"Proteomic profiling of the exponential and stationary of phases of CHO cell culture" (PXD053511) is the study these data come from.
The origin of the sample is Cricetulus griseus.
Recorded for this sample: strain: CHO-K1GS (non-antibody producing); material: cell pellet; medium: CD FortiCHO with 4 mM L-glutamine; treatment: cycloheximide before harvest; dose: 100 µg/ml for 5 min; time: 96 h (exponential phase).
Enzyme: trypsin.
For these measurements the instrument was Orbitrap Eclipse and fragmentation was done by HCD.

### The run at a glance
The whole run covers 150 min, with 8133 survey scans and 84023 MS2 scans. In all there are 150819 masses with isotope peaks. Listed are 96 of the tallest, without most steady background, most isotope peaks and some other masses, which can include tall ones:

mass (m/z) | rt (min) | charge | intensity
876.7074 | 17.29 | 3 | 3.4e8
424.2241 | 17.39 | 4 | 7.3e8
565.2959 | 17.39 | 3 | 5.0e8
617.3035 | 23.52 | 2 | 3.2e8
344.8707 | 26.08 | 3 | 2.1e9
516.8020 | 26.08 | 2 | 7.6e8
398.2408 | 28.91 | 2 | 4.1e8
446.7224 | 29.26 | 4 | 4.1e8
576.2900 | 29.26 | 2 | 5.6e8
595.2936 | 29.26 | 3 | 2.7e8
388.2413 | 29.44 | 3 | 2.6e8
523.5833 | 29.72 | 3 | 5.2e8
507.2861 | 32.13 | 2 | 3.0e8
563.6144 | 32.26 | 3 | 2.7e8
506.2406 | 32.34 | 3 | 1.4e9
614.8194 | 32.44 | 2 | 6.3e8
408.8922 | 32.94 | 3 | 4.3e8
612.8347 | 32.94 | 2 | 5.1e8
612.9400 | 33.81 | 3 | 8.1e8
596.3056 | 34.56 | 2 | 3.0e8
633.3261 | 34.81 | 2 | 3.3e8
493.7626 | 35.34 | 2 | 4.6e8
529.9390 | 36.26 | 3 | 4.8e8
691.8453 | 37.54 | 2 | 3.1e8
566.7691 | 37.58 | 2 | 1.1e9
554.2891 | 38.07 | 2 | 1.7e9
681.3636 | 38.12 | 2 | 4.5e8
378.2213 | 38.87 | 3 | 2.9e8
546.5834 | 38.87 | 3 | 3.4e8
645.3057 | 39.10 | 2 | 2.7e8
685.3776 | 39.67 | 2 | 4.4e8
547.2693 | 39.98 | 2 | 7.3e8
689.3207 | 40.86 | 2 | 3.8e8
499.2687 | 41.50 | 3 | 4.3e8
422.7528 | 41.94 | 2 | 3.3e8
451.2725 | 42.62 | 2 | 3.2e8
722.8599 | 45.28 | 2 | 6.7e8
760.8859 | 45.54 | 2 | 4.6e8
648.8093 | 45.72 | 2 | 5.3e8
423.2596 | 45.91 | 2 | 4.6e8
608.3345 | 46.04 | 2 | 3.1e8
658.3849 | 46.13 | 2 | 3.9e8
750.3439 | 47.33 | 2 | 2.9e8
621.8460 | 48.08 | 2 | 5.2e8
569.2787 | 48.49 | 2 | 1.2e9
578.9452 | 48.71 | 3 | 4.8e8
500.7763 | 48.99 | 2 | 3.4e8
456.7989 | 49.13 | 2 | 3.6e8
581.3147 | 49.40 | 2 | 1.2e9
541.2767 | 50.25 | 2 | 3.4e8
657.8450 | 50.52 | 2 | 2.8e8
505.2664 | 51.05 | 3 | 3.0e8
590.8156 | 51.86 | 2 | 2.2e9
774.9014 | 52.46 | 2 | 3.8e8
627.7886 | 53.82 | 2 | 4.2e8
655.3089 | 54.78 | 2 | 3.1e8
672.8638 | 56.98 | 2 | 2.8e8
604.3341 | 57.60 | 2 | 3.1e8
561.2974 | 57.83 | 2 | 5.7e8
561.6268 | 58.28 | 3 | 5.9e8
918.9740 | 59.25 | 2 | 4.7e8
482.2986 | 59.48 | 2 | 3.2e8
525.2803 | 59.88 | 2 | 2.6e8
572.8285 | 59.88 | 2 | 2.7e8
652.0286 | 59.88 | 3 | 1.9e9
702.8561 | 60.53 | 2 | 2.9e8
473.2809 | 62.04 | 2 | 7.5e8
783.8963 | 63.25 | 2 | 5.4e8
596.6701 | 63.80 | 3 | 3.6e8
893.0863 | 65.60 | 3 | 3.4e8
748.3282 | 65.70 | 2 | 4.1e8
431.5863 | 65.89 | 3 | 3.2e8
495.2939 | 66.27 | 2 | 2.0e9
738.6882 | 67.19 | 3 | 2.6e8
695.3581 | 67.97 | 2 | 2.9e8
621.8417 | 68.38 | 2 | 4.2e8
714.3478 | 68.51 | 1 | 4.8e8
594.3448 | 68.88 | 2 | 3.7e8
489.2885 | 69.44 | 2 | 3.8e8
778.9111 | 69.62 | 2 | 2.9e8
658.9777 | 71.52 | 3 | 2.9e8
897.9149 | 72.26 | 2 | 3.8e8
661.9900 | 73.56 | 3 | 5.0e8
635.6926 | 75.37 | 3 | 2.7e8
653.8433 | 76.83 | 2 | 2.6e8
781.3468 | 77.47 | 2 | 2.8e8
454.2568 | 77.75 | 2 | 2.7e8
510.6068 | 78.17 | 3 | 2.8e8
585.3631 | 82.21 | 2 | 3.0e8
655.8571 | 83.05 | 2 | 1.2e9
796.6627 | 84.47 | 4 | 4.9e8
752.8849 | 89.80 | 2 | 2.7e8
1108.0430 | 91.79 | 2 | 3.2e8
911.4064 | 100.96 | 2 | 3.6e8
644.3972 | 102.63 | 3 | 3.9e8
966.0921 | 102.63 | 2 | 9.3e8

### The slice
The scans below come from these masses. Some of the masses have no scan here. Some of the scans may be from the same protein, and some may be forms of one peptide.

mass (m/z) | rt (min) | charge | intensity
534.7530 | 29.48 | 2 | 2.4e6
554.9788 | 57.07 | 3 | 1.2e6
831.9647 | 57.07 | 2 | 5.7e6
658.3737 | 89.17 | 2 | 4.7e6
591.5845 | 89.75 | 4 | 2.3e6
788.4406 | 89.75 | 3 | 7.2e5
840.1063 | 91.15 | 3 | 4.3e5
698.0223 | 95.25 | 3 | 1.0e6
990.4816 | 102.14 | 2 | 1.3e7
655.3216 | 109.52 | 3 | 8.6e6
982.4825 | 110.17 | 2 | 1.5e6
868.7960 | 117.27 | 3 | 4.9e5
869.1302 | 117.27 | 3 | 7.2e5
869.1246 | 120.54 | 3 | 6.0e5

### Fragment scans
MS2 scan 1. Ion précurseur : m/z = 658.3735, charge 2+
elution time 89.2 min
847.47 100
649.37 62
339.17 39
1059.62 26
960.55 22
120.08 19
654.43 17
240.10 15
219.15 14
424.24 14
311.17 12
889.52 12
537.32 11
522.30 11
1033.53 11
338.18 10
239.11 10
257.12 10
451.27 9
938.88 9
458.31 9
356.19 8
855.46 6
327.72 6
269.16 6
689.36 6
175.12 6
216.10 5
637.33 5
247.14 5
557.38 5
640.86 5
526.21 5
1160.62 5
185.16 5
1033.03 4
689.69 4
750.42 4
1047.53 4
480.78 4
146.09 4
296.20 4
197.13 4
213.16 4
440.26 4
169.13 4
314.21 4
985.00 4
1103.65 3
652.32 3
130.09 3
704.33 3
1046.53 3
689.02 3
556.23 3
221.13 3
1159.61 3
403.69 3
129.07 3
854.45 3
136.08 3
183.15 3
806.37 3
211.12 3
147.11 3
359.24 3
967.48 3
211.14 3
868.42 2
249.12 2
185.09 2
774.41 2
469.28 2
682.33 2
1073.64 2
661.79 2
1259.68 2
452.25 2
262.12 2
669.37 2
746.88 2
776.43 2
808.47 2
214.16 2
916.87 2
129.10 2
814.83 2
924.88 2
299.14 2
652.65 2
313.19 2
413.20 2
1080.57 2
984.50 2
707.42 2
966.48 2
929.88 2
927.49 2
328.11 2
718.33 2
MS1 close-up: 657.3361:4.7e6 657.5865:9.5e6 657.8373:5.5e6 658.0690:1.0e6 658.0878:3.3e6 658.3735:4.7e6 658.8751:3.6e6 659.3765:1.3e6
Top hit: QQVLPLDSIFR (near certain, 99%)
Protein: Structural maintenance of chromosomes flexible hinge domain-containing protein 1 (Smchd1, A0A9J7F898)
Peak identities:
y1 175.12
y4 522.30
y5 637.33
y6 750.42
y7 847.47
y7++ 424.24
y8 960.55
y8++ 480.78
y9 1059.62
b2 257.12
b3 356.19
b4 469.28
b2-H2O 239.11
b2-NH3 240.10
b3-H2O 338.18
b3-NH3 339.17
b4-H2O 451.27
b4-NH3 452.25
b7-H2O 776.43
p-H2O++ 649.37
int LP-CO 183.15
int VL-CO 185.16
int LP 211.14
int VL 213.16
F immonium 120.08

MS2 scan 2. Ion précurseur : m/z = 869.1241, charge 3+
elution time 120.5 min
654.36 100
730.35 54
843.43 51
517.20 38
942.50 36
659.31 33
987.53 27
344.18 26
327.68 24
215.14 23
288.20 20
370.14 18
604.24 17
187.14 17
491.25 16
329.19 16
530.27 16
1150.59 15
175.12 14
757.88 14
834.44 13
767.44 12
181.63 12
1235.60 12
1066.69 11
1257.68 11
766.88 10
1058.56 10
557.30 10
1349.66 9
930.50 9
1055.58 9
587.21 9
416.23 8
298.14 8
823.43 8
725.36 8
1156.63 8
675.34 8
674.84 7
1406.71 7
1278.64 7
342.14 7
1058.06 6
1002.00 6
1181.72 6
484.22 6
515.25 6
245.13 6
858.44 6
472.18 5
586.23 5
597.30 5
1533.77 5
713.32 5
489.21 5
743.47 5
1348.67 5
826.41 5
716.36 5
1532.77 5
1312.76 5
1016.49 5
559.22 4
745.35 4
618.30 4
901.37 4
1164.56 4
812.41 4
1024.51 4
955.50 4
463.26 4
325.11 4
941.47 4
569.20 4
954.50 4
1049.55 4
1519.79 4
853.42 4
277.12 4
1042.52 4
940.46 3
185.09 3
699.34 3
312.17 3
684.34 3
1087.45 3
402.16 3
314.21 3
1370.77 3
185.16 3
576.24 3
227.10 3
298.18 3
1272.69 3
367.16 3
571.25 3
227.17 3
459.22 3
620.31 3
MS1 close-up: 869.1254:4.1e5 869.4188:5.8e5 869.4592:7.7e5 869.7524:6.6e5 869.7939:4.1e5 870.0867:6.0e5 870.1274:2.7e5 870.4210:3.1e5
Top hit: TLEFPFVN(+0.98)GSAAITTLVLAENSPGR (very likely, 95%)
Protein: Structural maintenance of chromosomes flexible hinge domain-containing protein 1 (Smchd1, A0A9J7F898)
Peak identities:
y1 175.12
y3 329.19
y4 416.23
y5 530.27
y6 659.31
y7 730.35
y8 843.43
y9 942.50
y10 1055.58
y11 1156.63
y12 1257.68
y13 1370.77
y21++ 1058.06
b2 215.14
b3 344.18
b4 491.25
b7 834.44
b11 1164.56
b12 1235.60
b13 1348.67
y3-NH3 312.17
y7-NH3 713.32
y8-NH3 826.41
y21-NH3++ 1049.55
b15-H2O 1532.77
a2 187.14
a4 463.26
int TLV 314.21
int AENS 402.16
int PFVN(+0.98) 459.22
y21++ isotope 1058.56
b15-H2O isotope 1533.77

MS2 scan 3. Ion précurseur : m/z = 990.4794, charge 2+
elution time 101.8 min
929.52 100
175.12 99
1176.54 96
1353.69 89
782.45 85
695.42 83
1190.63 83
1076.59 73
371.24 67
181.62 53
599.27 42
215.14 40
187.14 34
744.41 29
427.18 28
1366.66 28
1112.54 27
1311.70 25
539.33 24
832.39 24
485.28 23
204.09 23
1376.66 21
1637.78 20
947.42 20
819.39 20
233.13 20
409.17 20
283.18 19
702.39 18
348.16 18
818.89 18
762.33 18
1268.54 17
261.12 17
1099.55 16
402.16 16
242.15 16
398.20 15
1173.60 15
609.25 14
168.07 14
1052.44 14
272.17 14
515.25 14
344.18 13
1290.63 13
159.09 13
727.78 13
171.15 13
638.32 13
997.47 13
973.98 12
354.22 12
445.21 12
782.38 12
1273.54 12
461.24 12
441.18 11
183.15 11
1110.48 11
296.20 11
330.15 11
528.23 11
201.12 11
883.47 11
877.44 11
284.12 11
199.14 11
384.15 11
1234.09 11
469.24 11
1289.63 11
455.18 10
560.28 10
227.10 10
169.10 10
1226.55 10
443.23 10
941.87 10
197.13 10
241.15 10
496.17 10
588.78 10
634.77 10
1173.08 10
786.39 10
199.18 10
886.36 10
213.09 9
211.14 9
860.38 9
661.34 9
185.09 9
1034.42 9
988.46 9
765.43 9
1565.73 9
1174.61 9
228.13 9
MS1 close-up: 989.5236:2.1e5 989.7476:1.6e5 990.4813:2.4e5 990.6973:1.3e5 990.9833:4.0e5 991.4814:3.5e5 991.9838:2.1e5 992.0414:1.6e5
Top hit: TLEPYSLPFM(+15.99)FYNDVK (very likely, 90%)
Protein: Structural maintenance of chromosomes flexible hinge domain-containing protein 1 (Smchd1, A0A9J7F898)
Peak identities:
y5 638.32
y9 1176.54
y9++ 588.78
y10 1289.63
y11 1376.66
y13++ 818.89
b2 215.14
b3 344.18
y9-CH4SO 1112.54
b2-H2O 197.13
b7-H2O 786.39
b8-H2O 883.47
a2 187.14
y13++ isotope 819.39
y10 isotope 1290.63

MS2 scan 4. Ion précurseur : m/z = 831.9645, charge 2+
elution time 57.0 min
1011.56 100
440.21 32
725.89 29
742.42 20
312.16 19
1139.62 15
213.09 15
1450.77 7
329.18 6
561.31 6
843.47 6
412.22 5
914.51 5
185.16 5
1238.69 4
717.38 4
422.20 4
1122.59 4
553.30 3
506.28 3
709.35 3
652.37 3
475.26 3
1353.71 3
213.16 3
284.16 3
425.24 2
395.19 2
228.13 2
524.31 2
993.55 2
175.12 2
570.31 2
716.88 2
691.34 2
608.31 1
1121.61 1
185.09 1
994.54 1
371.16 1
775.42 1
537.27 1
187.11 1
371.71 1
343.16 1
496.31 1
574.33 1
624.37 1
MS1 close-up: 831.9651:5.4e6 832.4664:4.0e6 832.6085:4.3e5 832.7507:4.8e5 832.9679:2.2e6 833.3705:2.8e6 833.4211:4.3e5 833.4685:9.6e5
Top hit: LVPDVQPATPAVSNVR (near certain, 99%)
Protein: Structural maintenance of chromosomes flexible hinge domain-containing protein 1 (Smchd1, A0A9J7F898)
Peak identities:
y1 175.12
y4 475.26
y5 574.33
y7 742.42
y8 843.47
y9 914.51
y10 1011.56
y10++ 506.28
y11 1139.62
y11++ 570.31
y12 1238.69
y13 1353.71
y14 1450.77
y14++ 725.89
y15++ 775.42
b2 213.16
b4 425.24
b5 524.31
b6 652.37
y10-H2O 993.55
y10-NH3 994.54
y11-H2O 1121.61
y11-NH3 1122.59
y11-H2O++ 561.31
y14-H2O++ 716.88
y14-NH3++ 717.38
a2 185.16
a5 496.31
a6 624.37
int PD-CO 185.09
int VS 187.11
int PD 213.09
int VQ 228.13
int VPD 312.16
int DVQ 343.16
int PDVQ 440.21
int PDVQP 537.27
int PDVQPA 608.31

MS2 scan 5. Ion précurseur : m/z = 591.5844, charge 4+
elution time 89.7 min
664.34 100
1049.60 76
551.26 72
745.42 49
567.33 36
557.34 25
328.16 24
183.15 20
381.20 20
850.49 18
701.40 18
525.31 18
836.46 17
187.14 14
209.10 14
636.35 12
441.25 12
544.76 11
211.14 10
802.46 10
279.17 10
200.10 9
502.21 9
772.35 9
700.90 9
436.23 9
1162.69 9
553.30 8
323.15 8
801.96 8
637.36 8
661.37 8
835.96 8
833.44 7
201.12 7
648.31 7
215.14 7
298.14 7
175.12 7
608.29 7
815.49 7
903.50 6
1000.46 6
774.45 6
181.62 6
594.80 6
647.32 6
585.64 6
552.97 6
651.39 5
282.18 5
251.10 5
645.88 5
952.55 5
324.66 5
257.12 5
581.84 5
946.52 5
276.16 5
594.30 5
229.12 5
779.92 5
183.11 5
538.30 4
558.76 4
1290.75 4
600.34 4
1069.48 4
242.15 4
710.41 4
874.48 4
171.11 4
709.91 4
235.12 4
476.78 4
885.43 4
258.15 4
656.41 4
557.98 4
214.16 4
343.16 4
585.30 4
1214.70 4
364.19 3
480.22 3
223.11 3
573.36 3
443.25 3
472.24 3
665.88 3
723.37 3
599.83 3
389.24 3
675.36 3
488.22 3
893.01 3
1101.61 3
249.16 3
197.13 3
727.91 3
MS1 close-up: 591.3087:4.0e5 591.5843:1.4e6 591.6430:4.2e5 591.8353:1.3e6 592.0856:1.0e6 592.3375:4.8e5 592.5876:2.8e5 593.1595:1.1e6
Top hit: AHNIDIPIAQQIPHIEALLEK (near certain, 99%)
Protein: Structural maintenance of chromosomes flexible hinge domain-containing protein 1 (Smchd1, A0A9J7F898)
Peak identities:
y2 276.16
y3 389.24
y5 573.36
y7 815.49
y8 952.55
y8++ 476.78
y9 1049.60
y9++ 525.31
y10 1162.69
y10++ 581.84
y11 1290.75
y11++ 645.88
y12++ 709.91
y13++ 745.42
y14++ 801.96
y15++ 850.49
y15+++ 567.33
b2 209.10
b3 323.15
b4 436.23
b5 551.26
b6 664.34
b7++ 381.20
b8 874.48
y2-H2O 258.15
y11-NH3++ 637.36
y12-H2O++ 700.90
y12-NH3++ 701.40
b6-NH3 647.32
a6 636.35
int IP-CO 183.15
int AQ 200.10
int ID-CO 201.12
int IP 211.14
int QI-CO 214.16
int ID 229.12
int PH 235.12
int QI 242.15
int QQ 257.12
int PIA 282.18
int AQQ 328.16
int NID 343.16
int IAQQ 441.25
int HNID 480.22
int PIAQQ 538.30
int PIAQQI 651.39
int PHIEAL 661.37
y12++ isotope 710.41
y14++ isotope 802.46

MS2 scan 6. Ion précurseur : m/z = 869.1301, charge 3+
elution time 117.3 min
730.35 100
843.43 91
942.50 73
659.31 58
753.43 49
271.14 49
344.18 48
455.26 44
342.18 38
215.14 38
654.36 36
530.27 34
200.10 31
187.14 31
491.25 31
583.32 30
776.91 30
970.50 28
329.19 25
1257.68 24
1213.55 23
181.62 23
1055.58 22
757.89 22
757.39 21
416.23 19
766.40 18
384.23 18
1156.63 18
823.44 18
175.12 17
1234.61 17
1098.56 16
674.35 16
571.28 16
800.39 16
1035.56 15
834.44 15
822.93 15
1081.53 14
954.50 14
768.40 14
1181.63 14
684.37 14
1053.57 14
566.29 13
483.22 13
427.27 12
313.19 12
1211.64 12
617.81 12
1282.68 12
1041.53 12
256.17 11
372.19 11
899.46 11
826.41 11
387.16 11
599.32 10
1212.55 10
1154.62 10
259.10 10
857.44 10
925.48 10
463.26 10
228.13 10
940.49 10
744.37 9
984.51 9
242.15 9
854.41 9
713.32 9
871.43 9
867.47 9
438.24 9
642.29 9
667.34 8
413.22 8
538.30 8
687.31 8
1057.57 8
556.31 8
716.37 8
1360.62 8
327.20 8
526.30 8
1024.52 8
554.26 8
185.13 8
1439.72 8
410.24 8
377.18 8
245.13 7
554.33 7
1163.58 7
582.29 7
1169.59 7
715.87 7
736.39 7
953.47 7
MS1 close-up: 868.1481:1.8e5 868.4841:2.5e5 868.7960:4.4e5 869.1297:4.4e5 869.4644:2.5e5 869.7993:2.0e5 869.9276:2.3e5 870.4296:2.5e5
Top hit: TLEFPFVNGSAAITTLVLAENSPGR with an M+1 precursor (near certain, 99%)
Protein: Structural maintenance of chromosomes flexible hinge domain-containing protein 1 (Smchd1, A0A9J7F898)
Peak identities:
y1 175.12
y3 329.19
y4 416.23
y5 530.27
y6 659.31
y7 730.35
y8 843.43
y9 942.50
y10 1055.58
y11 1156.63
y12 1257.68
y21++ 1057.57
b2 215.14
b3 344.18
b4 491.25
b7 834.44
b11 1163.58
b12 1234.61
y4-NH3++ 200.10
y6-NH3 642.29
y7-NH3 713.32
y8-NH3 826.41
y8-H2O++ 413.22
y9-NH3 925.48
a2 187.14
a4 463.26
int AI 185.13
int FP 245.13
int AAI 256.17
int NGS 259.10
int VNG 271.14

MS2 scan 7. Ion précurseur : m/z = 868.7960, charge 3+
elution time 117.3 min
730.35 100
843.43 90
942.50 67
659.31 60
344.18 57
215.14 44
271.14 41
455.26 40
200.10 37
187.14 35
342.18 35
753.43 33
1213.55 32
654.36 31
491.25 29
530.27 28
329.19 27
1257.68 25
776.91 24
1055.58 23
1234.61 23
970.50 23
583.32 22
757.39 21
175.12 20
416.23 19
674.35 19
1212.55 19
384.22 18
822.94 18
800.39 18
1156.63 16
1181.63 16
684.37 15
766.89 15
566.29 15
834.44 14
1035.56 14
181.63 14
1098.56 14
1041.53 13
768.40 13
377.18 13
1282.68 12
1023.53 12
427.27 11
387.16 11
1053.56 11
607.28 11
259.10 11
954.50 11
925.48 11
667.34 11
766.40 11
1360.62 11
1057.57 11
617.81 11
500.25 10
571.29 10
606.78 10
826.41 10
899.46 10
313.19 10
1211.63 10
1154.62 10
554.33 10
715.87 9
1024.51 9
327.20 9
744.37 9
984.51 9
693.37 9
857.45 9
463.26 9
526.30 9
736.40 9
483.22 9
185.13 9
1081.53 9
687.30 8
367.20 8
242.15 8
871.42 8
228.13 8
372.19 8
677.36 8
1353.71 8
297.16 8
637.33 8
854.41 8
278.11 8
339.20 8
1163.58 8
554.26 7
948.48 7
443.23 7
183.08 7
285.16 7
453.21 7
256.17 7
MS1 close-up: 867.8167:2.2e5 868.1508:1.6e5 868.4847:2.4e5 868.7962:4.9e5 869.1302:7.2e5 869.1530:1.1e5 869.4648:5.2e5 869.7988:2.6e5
Against scan 2, this peptide measures about 0.98 Da lighter. The peaks in common include scan 2's y5, y6, y7, y8, y9, y10, y11 and y12. Moved by the same mass, divided by the ion's charge: scan 2's b11 to 1163.58, b12 to 1234.61, y21++ to 1057.57.
Top hit: TLEFPFVNGSAAITTLVLAENSPGR (near certain, 99%)
Protein: Structural maintenance of chromosomes flexible hinge domain-containing protein 1 (Smchd1, A0A9J7F898)
Peak identities:
y1 175.12
y3 329.19
y4 416.23
y5 530.27
y6 659.31
y7 730.35
y8 843.43
y9 942.50
y10 1055.58
y11 1156.63
y12 1257.68
y21++ 1057.57
b2 215.14
b3 344.18
b4 491.25
b7 834.44
b8 948.48
b11 1163.58
b12 1234.61
y4-NH3++ 200.10
y8-NH3 826.41
y9-NH3 925.48
a2 187.14
a4 463.26
int AI 185.13
int AAI 256.17
int NGS 259.10
int VNG 271.14

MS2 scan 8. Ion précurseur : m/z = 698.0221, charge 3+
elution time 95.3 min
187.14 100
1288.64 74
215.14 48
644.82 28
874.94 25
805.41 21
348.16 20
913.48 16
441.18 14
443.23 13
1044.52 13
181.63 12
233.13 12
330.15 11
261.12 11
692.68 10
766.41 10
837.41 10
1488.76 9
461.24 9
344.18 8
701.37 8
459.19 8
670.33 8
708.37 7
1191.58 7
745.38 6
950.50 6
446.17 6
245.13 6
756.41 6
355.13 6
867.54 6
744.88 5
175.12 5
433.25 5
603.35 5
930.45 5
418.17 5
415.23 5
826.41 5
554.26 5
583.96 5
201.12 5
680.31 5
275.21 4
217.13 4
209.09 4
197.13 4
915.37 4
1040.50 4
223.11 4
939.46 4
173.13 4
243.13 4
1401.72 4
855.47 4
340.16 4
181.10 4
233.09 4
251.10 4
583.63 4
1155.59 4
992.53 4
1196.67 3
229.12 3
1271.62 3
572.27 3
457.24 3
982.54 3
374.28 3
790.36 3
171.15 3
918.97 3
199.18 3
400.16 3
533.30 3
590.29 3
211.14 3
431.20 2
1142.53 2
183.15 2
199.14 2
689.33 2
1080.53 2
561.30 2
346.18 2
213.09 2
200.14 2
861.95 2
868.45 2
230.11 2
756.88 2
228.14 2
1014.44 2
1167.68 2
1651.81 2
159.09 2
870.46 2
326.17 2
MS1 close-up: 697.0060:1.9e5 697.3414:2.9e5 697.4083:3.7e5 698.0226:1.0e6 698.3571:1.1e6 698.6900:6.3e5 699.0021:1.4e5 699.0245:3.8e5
Against scan 3, the neutral mass is about 112.10 Da heavier. Shared peaks include scan 3's b2 and b3. Shifted by that mass, divided by the ion's charge: scan 3's y9 to 1288.64 (y10 here), y9++ to 644.82 (y10++ here), y10 to 1401.72 (y11 here), y11 to 1488.76 (y12 here), y13++ to 874.94 (y14++ here).
Top hit: TLEPYSLPFMFYNDVKK (near certain, 99%)
Protein: Structural maintenance of chromosomes flexible hinge domain-containing protein 1 (Smchd1, A0A9J7F898)
Peak identities:
y2 275.21
y3 374.28
y5 603.35
y6 766.41
y7 913.48
y7++ 457.24
y8 1044.52
y9 1191.58
y10 1288.64
y10++ 644.82
y11 1401.72
y11++ 701.37
y12 1488.76
y12++ 744.88
y13 1651.81
y13++ 826.41
y14++ 874.94
y14+++ 583.63
y15++ 939.46
b2 215.14
b3 344.18
y10-NH3 1271.62
y15-H2O++ 930.45
b2-H2O 197.13
b3-H2O 326.17
a2 187.14
int SL-CO 173.13
int LP-CO 183.15
int SL 201.12
int LP 211.14
int PF-CO 217.13
int YS-CO 223.11
int YS-H2O 233.09
int PY-CO 233.13
int LE 243.13
int PF 245.13
int YS 251.10
int PY 261.12
int PYS-H2O 330.15
int PYS 348.16
int PYSL 461.24
y14+++ isotope 583.96
y12++ isotope 745.38

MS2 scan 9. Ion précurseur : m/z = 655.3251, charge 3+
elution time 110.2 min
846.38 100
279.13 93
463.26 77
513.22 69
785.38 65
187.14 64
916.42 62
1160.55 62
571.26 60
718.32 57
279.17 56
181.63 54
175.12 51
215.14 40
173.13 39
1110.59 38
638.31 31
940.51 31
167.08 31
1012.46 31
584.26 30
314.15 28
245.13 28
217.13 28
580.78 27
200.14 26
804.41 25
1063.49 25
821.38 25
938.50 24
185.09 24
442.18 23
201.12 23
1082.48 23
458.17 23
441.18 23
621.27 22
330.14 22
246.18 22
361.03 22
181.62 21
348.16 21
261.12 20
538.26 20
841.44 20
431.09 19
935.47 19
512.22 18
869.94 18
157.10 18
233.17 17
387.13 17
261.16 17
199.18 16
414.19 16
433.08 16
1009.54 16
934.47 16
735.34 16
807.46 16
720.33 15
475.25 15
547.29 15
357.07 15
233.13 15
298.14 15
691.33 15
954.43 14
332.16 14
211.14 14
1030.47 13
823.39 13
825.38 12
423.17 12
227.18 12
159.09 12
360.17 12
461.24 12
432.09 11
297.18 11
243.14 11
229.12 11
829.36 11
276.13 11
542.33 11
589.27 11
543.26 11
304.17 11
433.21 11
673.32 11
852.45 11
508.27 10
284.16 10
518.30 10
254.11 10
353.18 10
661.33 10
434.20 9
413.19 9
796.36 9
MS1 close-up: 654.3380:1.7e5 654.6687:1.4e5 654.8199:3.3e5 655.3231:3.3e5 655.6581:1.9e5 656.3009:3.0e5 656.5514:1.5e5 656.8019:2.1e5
Compared with scan 3, the neutral mass is about 15.99 Da lighter. Shared peaks include scan 3's b2 and y5. Shifted by that mass, divided by the ion's charge: scan 3's y9 to 1160.55, y9++ to 580.78.
Top hit: TLEPYSLPFMFYNDVK (near certain, 99%)
Protein: Structural maintenance of chromosomes flexible hinge domain-containing protein 1 (Smchd1, A0A9J7F898)
Peak identities:
y2 246.18
y4 475.25
y5 638.31
y6 785.38
y7 916.42
y8 1063.49
y9 1160.55
y9++ 580.78
b2 215.14
b6 691.33
b7 804.41
b6-H2O 673.32
a2 187.14

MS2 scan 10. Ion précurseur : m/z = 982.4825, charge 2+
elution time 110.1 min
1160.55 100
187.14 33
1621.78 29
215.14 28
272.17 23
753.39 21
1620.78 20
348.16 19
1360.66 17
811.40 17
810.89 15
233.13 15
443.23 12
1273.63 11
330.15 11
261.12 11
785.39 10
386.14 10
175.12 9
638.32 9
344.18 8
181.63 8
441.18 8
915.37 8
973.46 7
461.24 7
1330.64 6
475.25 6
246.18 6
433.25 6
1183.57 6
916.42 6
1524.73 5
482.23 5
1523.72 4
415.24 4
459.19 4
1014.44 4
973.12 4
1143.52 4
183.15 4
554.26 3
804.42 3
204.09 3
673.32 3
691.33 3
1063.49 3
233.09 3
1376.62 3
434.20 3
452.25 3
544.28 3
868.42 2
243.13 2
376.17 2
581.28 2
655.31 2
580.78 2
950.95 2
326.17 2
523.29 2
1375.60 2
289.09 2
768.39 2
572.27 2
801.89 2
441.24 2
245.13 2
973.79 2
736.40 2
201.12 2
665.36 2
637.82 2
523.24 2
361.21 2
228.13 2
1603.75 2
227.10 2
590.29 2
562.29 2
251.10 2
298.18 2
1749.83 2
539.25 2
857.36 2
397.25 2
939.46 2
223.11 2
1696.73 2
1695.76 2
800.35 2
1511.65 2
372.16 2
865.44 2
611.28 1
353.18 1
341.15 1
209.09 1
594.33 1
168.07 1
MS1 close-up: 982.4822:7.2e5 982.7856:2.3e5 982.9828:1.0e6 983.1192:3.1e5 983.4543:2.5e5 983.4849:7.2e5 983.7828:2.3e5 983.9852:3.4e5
Same neutral mass as scan 9, in a different charge state and at about the same time. Shared peaks include scan 9's y2, y4, y5, y6, y7, y8, y9 and y9++.
Top hit: TLEPYSLPFMFYNDVK (near certain, 99%)
Protein: Structural maintenance of chromosomes flexible hinge domain-containing protein 1 (Smchd1, A0A9J7F898)
Peak identities:
y2 246.18
y3 361.21
y4 475.25
y5 638.32
y6 785.39
y7 916.42
y8 1063.49
y9 1160.55
y9++ 580.78
y10 1273.63
y11 1360.66
y12 1523.72
y13 1620.78
y13++ 810.89
y14 1749.83
b2 215.14
b3 344.18
b4 441.24
b6 691.33
b7 804.42
b13 1603.75
y8-H2O++ 523.24
y9-NH3 1143.52
y13-H2O++ 801.89
b3-H2O 326.17
b6-H2O 673.32
a2 187.14
int SL 201.12
int EP-H2O 209.09
int YS-CO 223.11
int EP 227.10
int YS-H2O 233.09
int PY-CO 233.13
int LE 243.13
int PF 245.13
int YS 251.10
int PY 261.12
int SLP 298.18
int PYS-H2O 330.15
int PYS 348.16
int PFM 376.17
int PYSL 461.24
int PFMFYN 800.35
y9++ isotope 581.28
y13++ isotope 811.40
y12 isotope 1524.73
y13 isotope 1621.78

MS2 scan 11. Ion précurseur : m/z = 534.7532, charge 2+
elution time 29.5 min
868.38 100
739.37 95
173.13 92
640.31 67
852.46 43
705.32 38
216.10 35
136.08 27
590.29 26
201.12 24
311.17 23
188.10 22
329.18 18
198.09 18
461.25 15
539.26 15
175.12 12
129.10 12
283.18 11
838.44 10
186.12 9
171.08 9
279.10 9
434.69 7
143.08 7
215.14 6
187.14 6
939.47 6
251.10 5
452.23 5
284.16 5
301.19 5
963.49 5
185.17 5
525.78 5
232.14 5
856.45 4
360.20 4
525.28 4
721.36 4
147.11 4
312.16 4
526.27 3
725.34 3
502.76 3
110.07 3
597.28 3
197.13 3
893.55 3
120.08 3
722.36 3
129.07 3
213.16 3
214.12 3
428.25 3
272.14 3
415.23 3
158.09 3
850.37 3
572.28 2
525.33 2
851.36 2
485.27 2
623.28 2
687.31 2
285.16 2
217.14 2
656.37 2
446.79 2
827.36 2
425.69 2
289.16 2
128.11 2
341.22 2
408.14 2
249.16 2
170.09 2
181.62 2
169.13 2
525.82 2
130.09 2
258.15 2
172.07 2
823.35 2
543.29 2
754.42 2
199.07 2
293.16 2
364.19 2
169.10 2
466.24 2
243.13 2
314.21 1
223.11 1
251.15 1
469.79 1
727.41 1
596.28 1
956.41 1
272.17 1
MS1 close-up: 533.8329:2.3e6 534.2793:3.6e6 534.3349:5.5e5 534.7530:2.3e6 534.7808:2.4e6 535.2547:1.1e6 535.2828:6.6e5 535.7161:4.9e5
Top hit: SIYDETQGR (near certain, 99%)
Protein: Structural maintenance of chromosomes flexible hinge domain-containing protein 1 (Smchd1, A0A9J7F898)
Peak identities:
y1 175.12
y2 232.14
y3 360.20
y4 461.25
y5 590.29
y6 705.32
y7 868.38
y7++ 434.69
b2 201.12
b3 364.19
y1-NH3 158.09
y5-H2O 572.28
y6-H2O 687.31
y7-H2O 850.37
y7-NH3 851.36
y7-H2O++ 425.69
a2 173.13
int YDE 408.14
Y immonium 136.08
Probable second peptide in the scan: NTIVTSYNR (2+), giving b2 216.10, y2 289.16, b3 329.18, b4 428.25, y3 452.23, y4 539.26, y5 640.31, y6 739.37, y7 852.46

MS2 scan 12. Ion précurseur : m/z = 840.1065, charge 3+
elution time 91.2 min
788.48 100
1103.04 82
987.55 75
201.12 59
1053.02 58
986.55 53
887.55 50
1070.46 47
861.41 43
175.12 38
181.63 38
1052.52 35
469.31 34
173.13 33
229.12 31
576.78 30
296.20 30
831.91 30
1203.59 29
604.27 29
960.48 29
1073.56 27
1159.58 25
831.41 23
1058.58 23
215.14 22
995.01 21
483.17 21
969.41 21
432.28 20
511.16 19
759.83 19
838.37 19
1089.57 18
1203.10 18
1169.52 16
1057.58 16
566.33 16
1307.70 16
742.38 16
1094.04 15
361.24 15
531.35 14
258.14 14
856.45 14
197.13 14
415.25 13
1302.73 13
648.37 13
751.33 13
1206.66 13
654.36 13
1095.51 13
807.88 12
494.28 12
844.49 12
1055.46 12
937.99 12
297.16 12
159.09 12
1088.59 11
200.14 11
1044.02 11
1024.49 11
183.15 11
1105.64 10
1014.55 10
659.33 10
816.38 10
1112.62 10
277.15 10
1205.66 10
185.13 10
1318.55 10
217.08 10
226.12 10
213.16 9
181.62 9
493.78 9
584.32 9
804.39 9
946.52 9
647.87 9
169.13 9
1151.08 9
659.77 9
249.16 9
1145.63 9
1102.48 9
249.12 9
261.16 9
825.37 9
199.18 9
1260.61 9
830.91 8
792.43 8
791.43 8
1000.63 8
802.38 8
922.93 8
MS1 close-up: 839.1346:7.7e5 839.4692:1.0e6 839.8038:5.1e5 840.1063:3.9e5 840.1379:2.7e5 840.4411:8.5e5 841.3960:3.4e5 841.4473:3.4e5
Top hit: LSITDNYGNHTGMNLVGTVVATIK (near certain, 99%)
Protein: Structural maintenance of chromosomes flexible hinge domain-containing protein 1 (Smchd1, A0A9J7F898)
Peak identities:
y3 361.24
y4 432.28
y5 531.35
y8 788.48
y9 887.55
y10 1000.63
y13 1302.73
y17++ 856.45
y18++ 937.99
y19++ 995.01
y20++ 1052.52
y21++ 1103.04
y22++ 1159.58
y23++ 1203.10
b2 201.12
b4 415.25
b14++ 759.83
b15++ 816.38
b20++ 1044.02
y21-H2O++ 1094.04
y22-NH3++ 1151.08
b3-H2O 296.20
a2 173.13
int VGT 258.14
y20++ isotope 1053.02

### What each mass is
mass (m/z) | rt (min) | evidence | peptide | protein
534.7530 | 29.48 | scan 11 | SIYDETQGR | Smchd1
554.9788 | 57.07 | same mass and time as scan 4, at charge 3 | LVPDVQPATPAVSNVR | Smchd1
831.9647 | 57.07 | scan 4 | LVPDVQPATPAVSNVR | Smchd1
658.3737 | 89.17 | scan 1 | QQVLPLDSIFR | Smchd1
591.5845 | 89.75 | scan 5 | AHNIDIPIAQQIPHIEALLEK | Smchd1
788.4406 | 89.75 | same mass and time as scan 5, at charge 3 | AHNIDIPIAQQIPHIEALLEK | Smchd1
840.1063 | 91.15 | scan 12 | LSITDNYGNHTGMNLVGTVVATIK | Smchd1
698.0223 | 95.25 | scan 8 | TLEPYSLPFMFYNDVKK | Smchd1
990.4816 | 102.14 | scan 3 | TLEPYSLPFM(+15.99)FYNDVK | Smchd1
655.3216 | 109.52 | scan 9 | TLEPYSLPFMFYNDVK | Smchd1
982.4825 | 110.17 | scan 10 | TLEPYSLPFMFYNDVK | Smchd1
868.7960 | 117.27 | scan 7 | TLEFPFVNGSAAITTLVLAENSPGR | Smchd1
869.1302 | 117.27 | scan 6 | TLEFPFVNGSAAITTLVLAENSPGR with an M+1 precursor | Smchd1
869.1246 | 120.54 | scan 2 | TLEFPFVN(+0.98)GSAAITTLVLAENSPGR | Smchd1

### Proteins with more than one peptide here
- Scans 1, 2, 3, 4, 5, 6, 7, 8, 9, 10, 11 and 12: 8 peptides of Structural maintenance of chromosomes flexible hinge domain-containing protein 1 (Smchd1, A0A9J7F898). These scans cover residues 1488-1503, 1516-1539, 1557-1581, 1600-1616, 1671-1691 and 1759-1778 of its 2003 residues.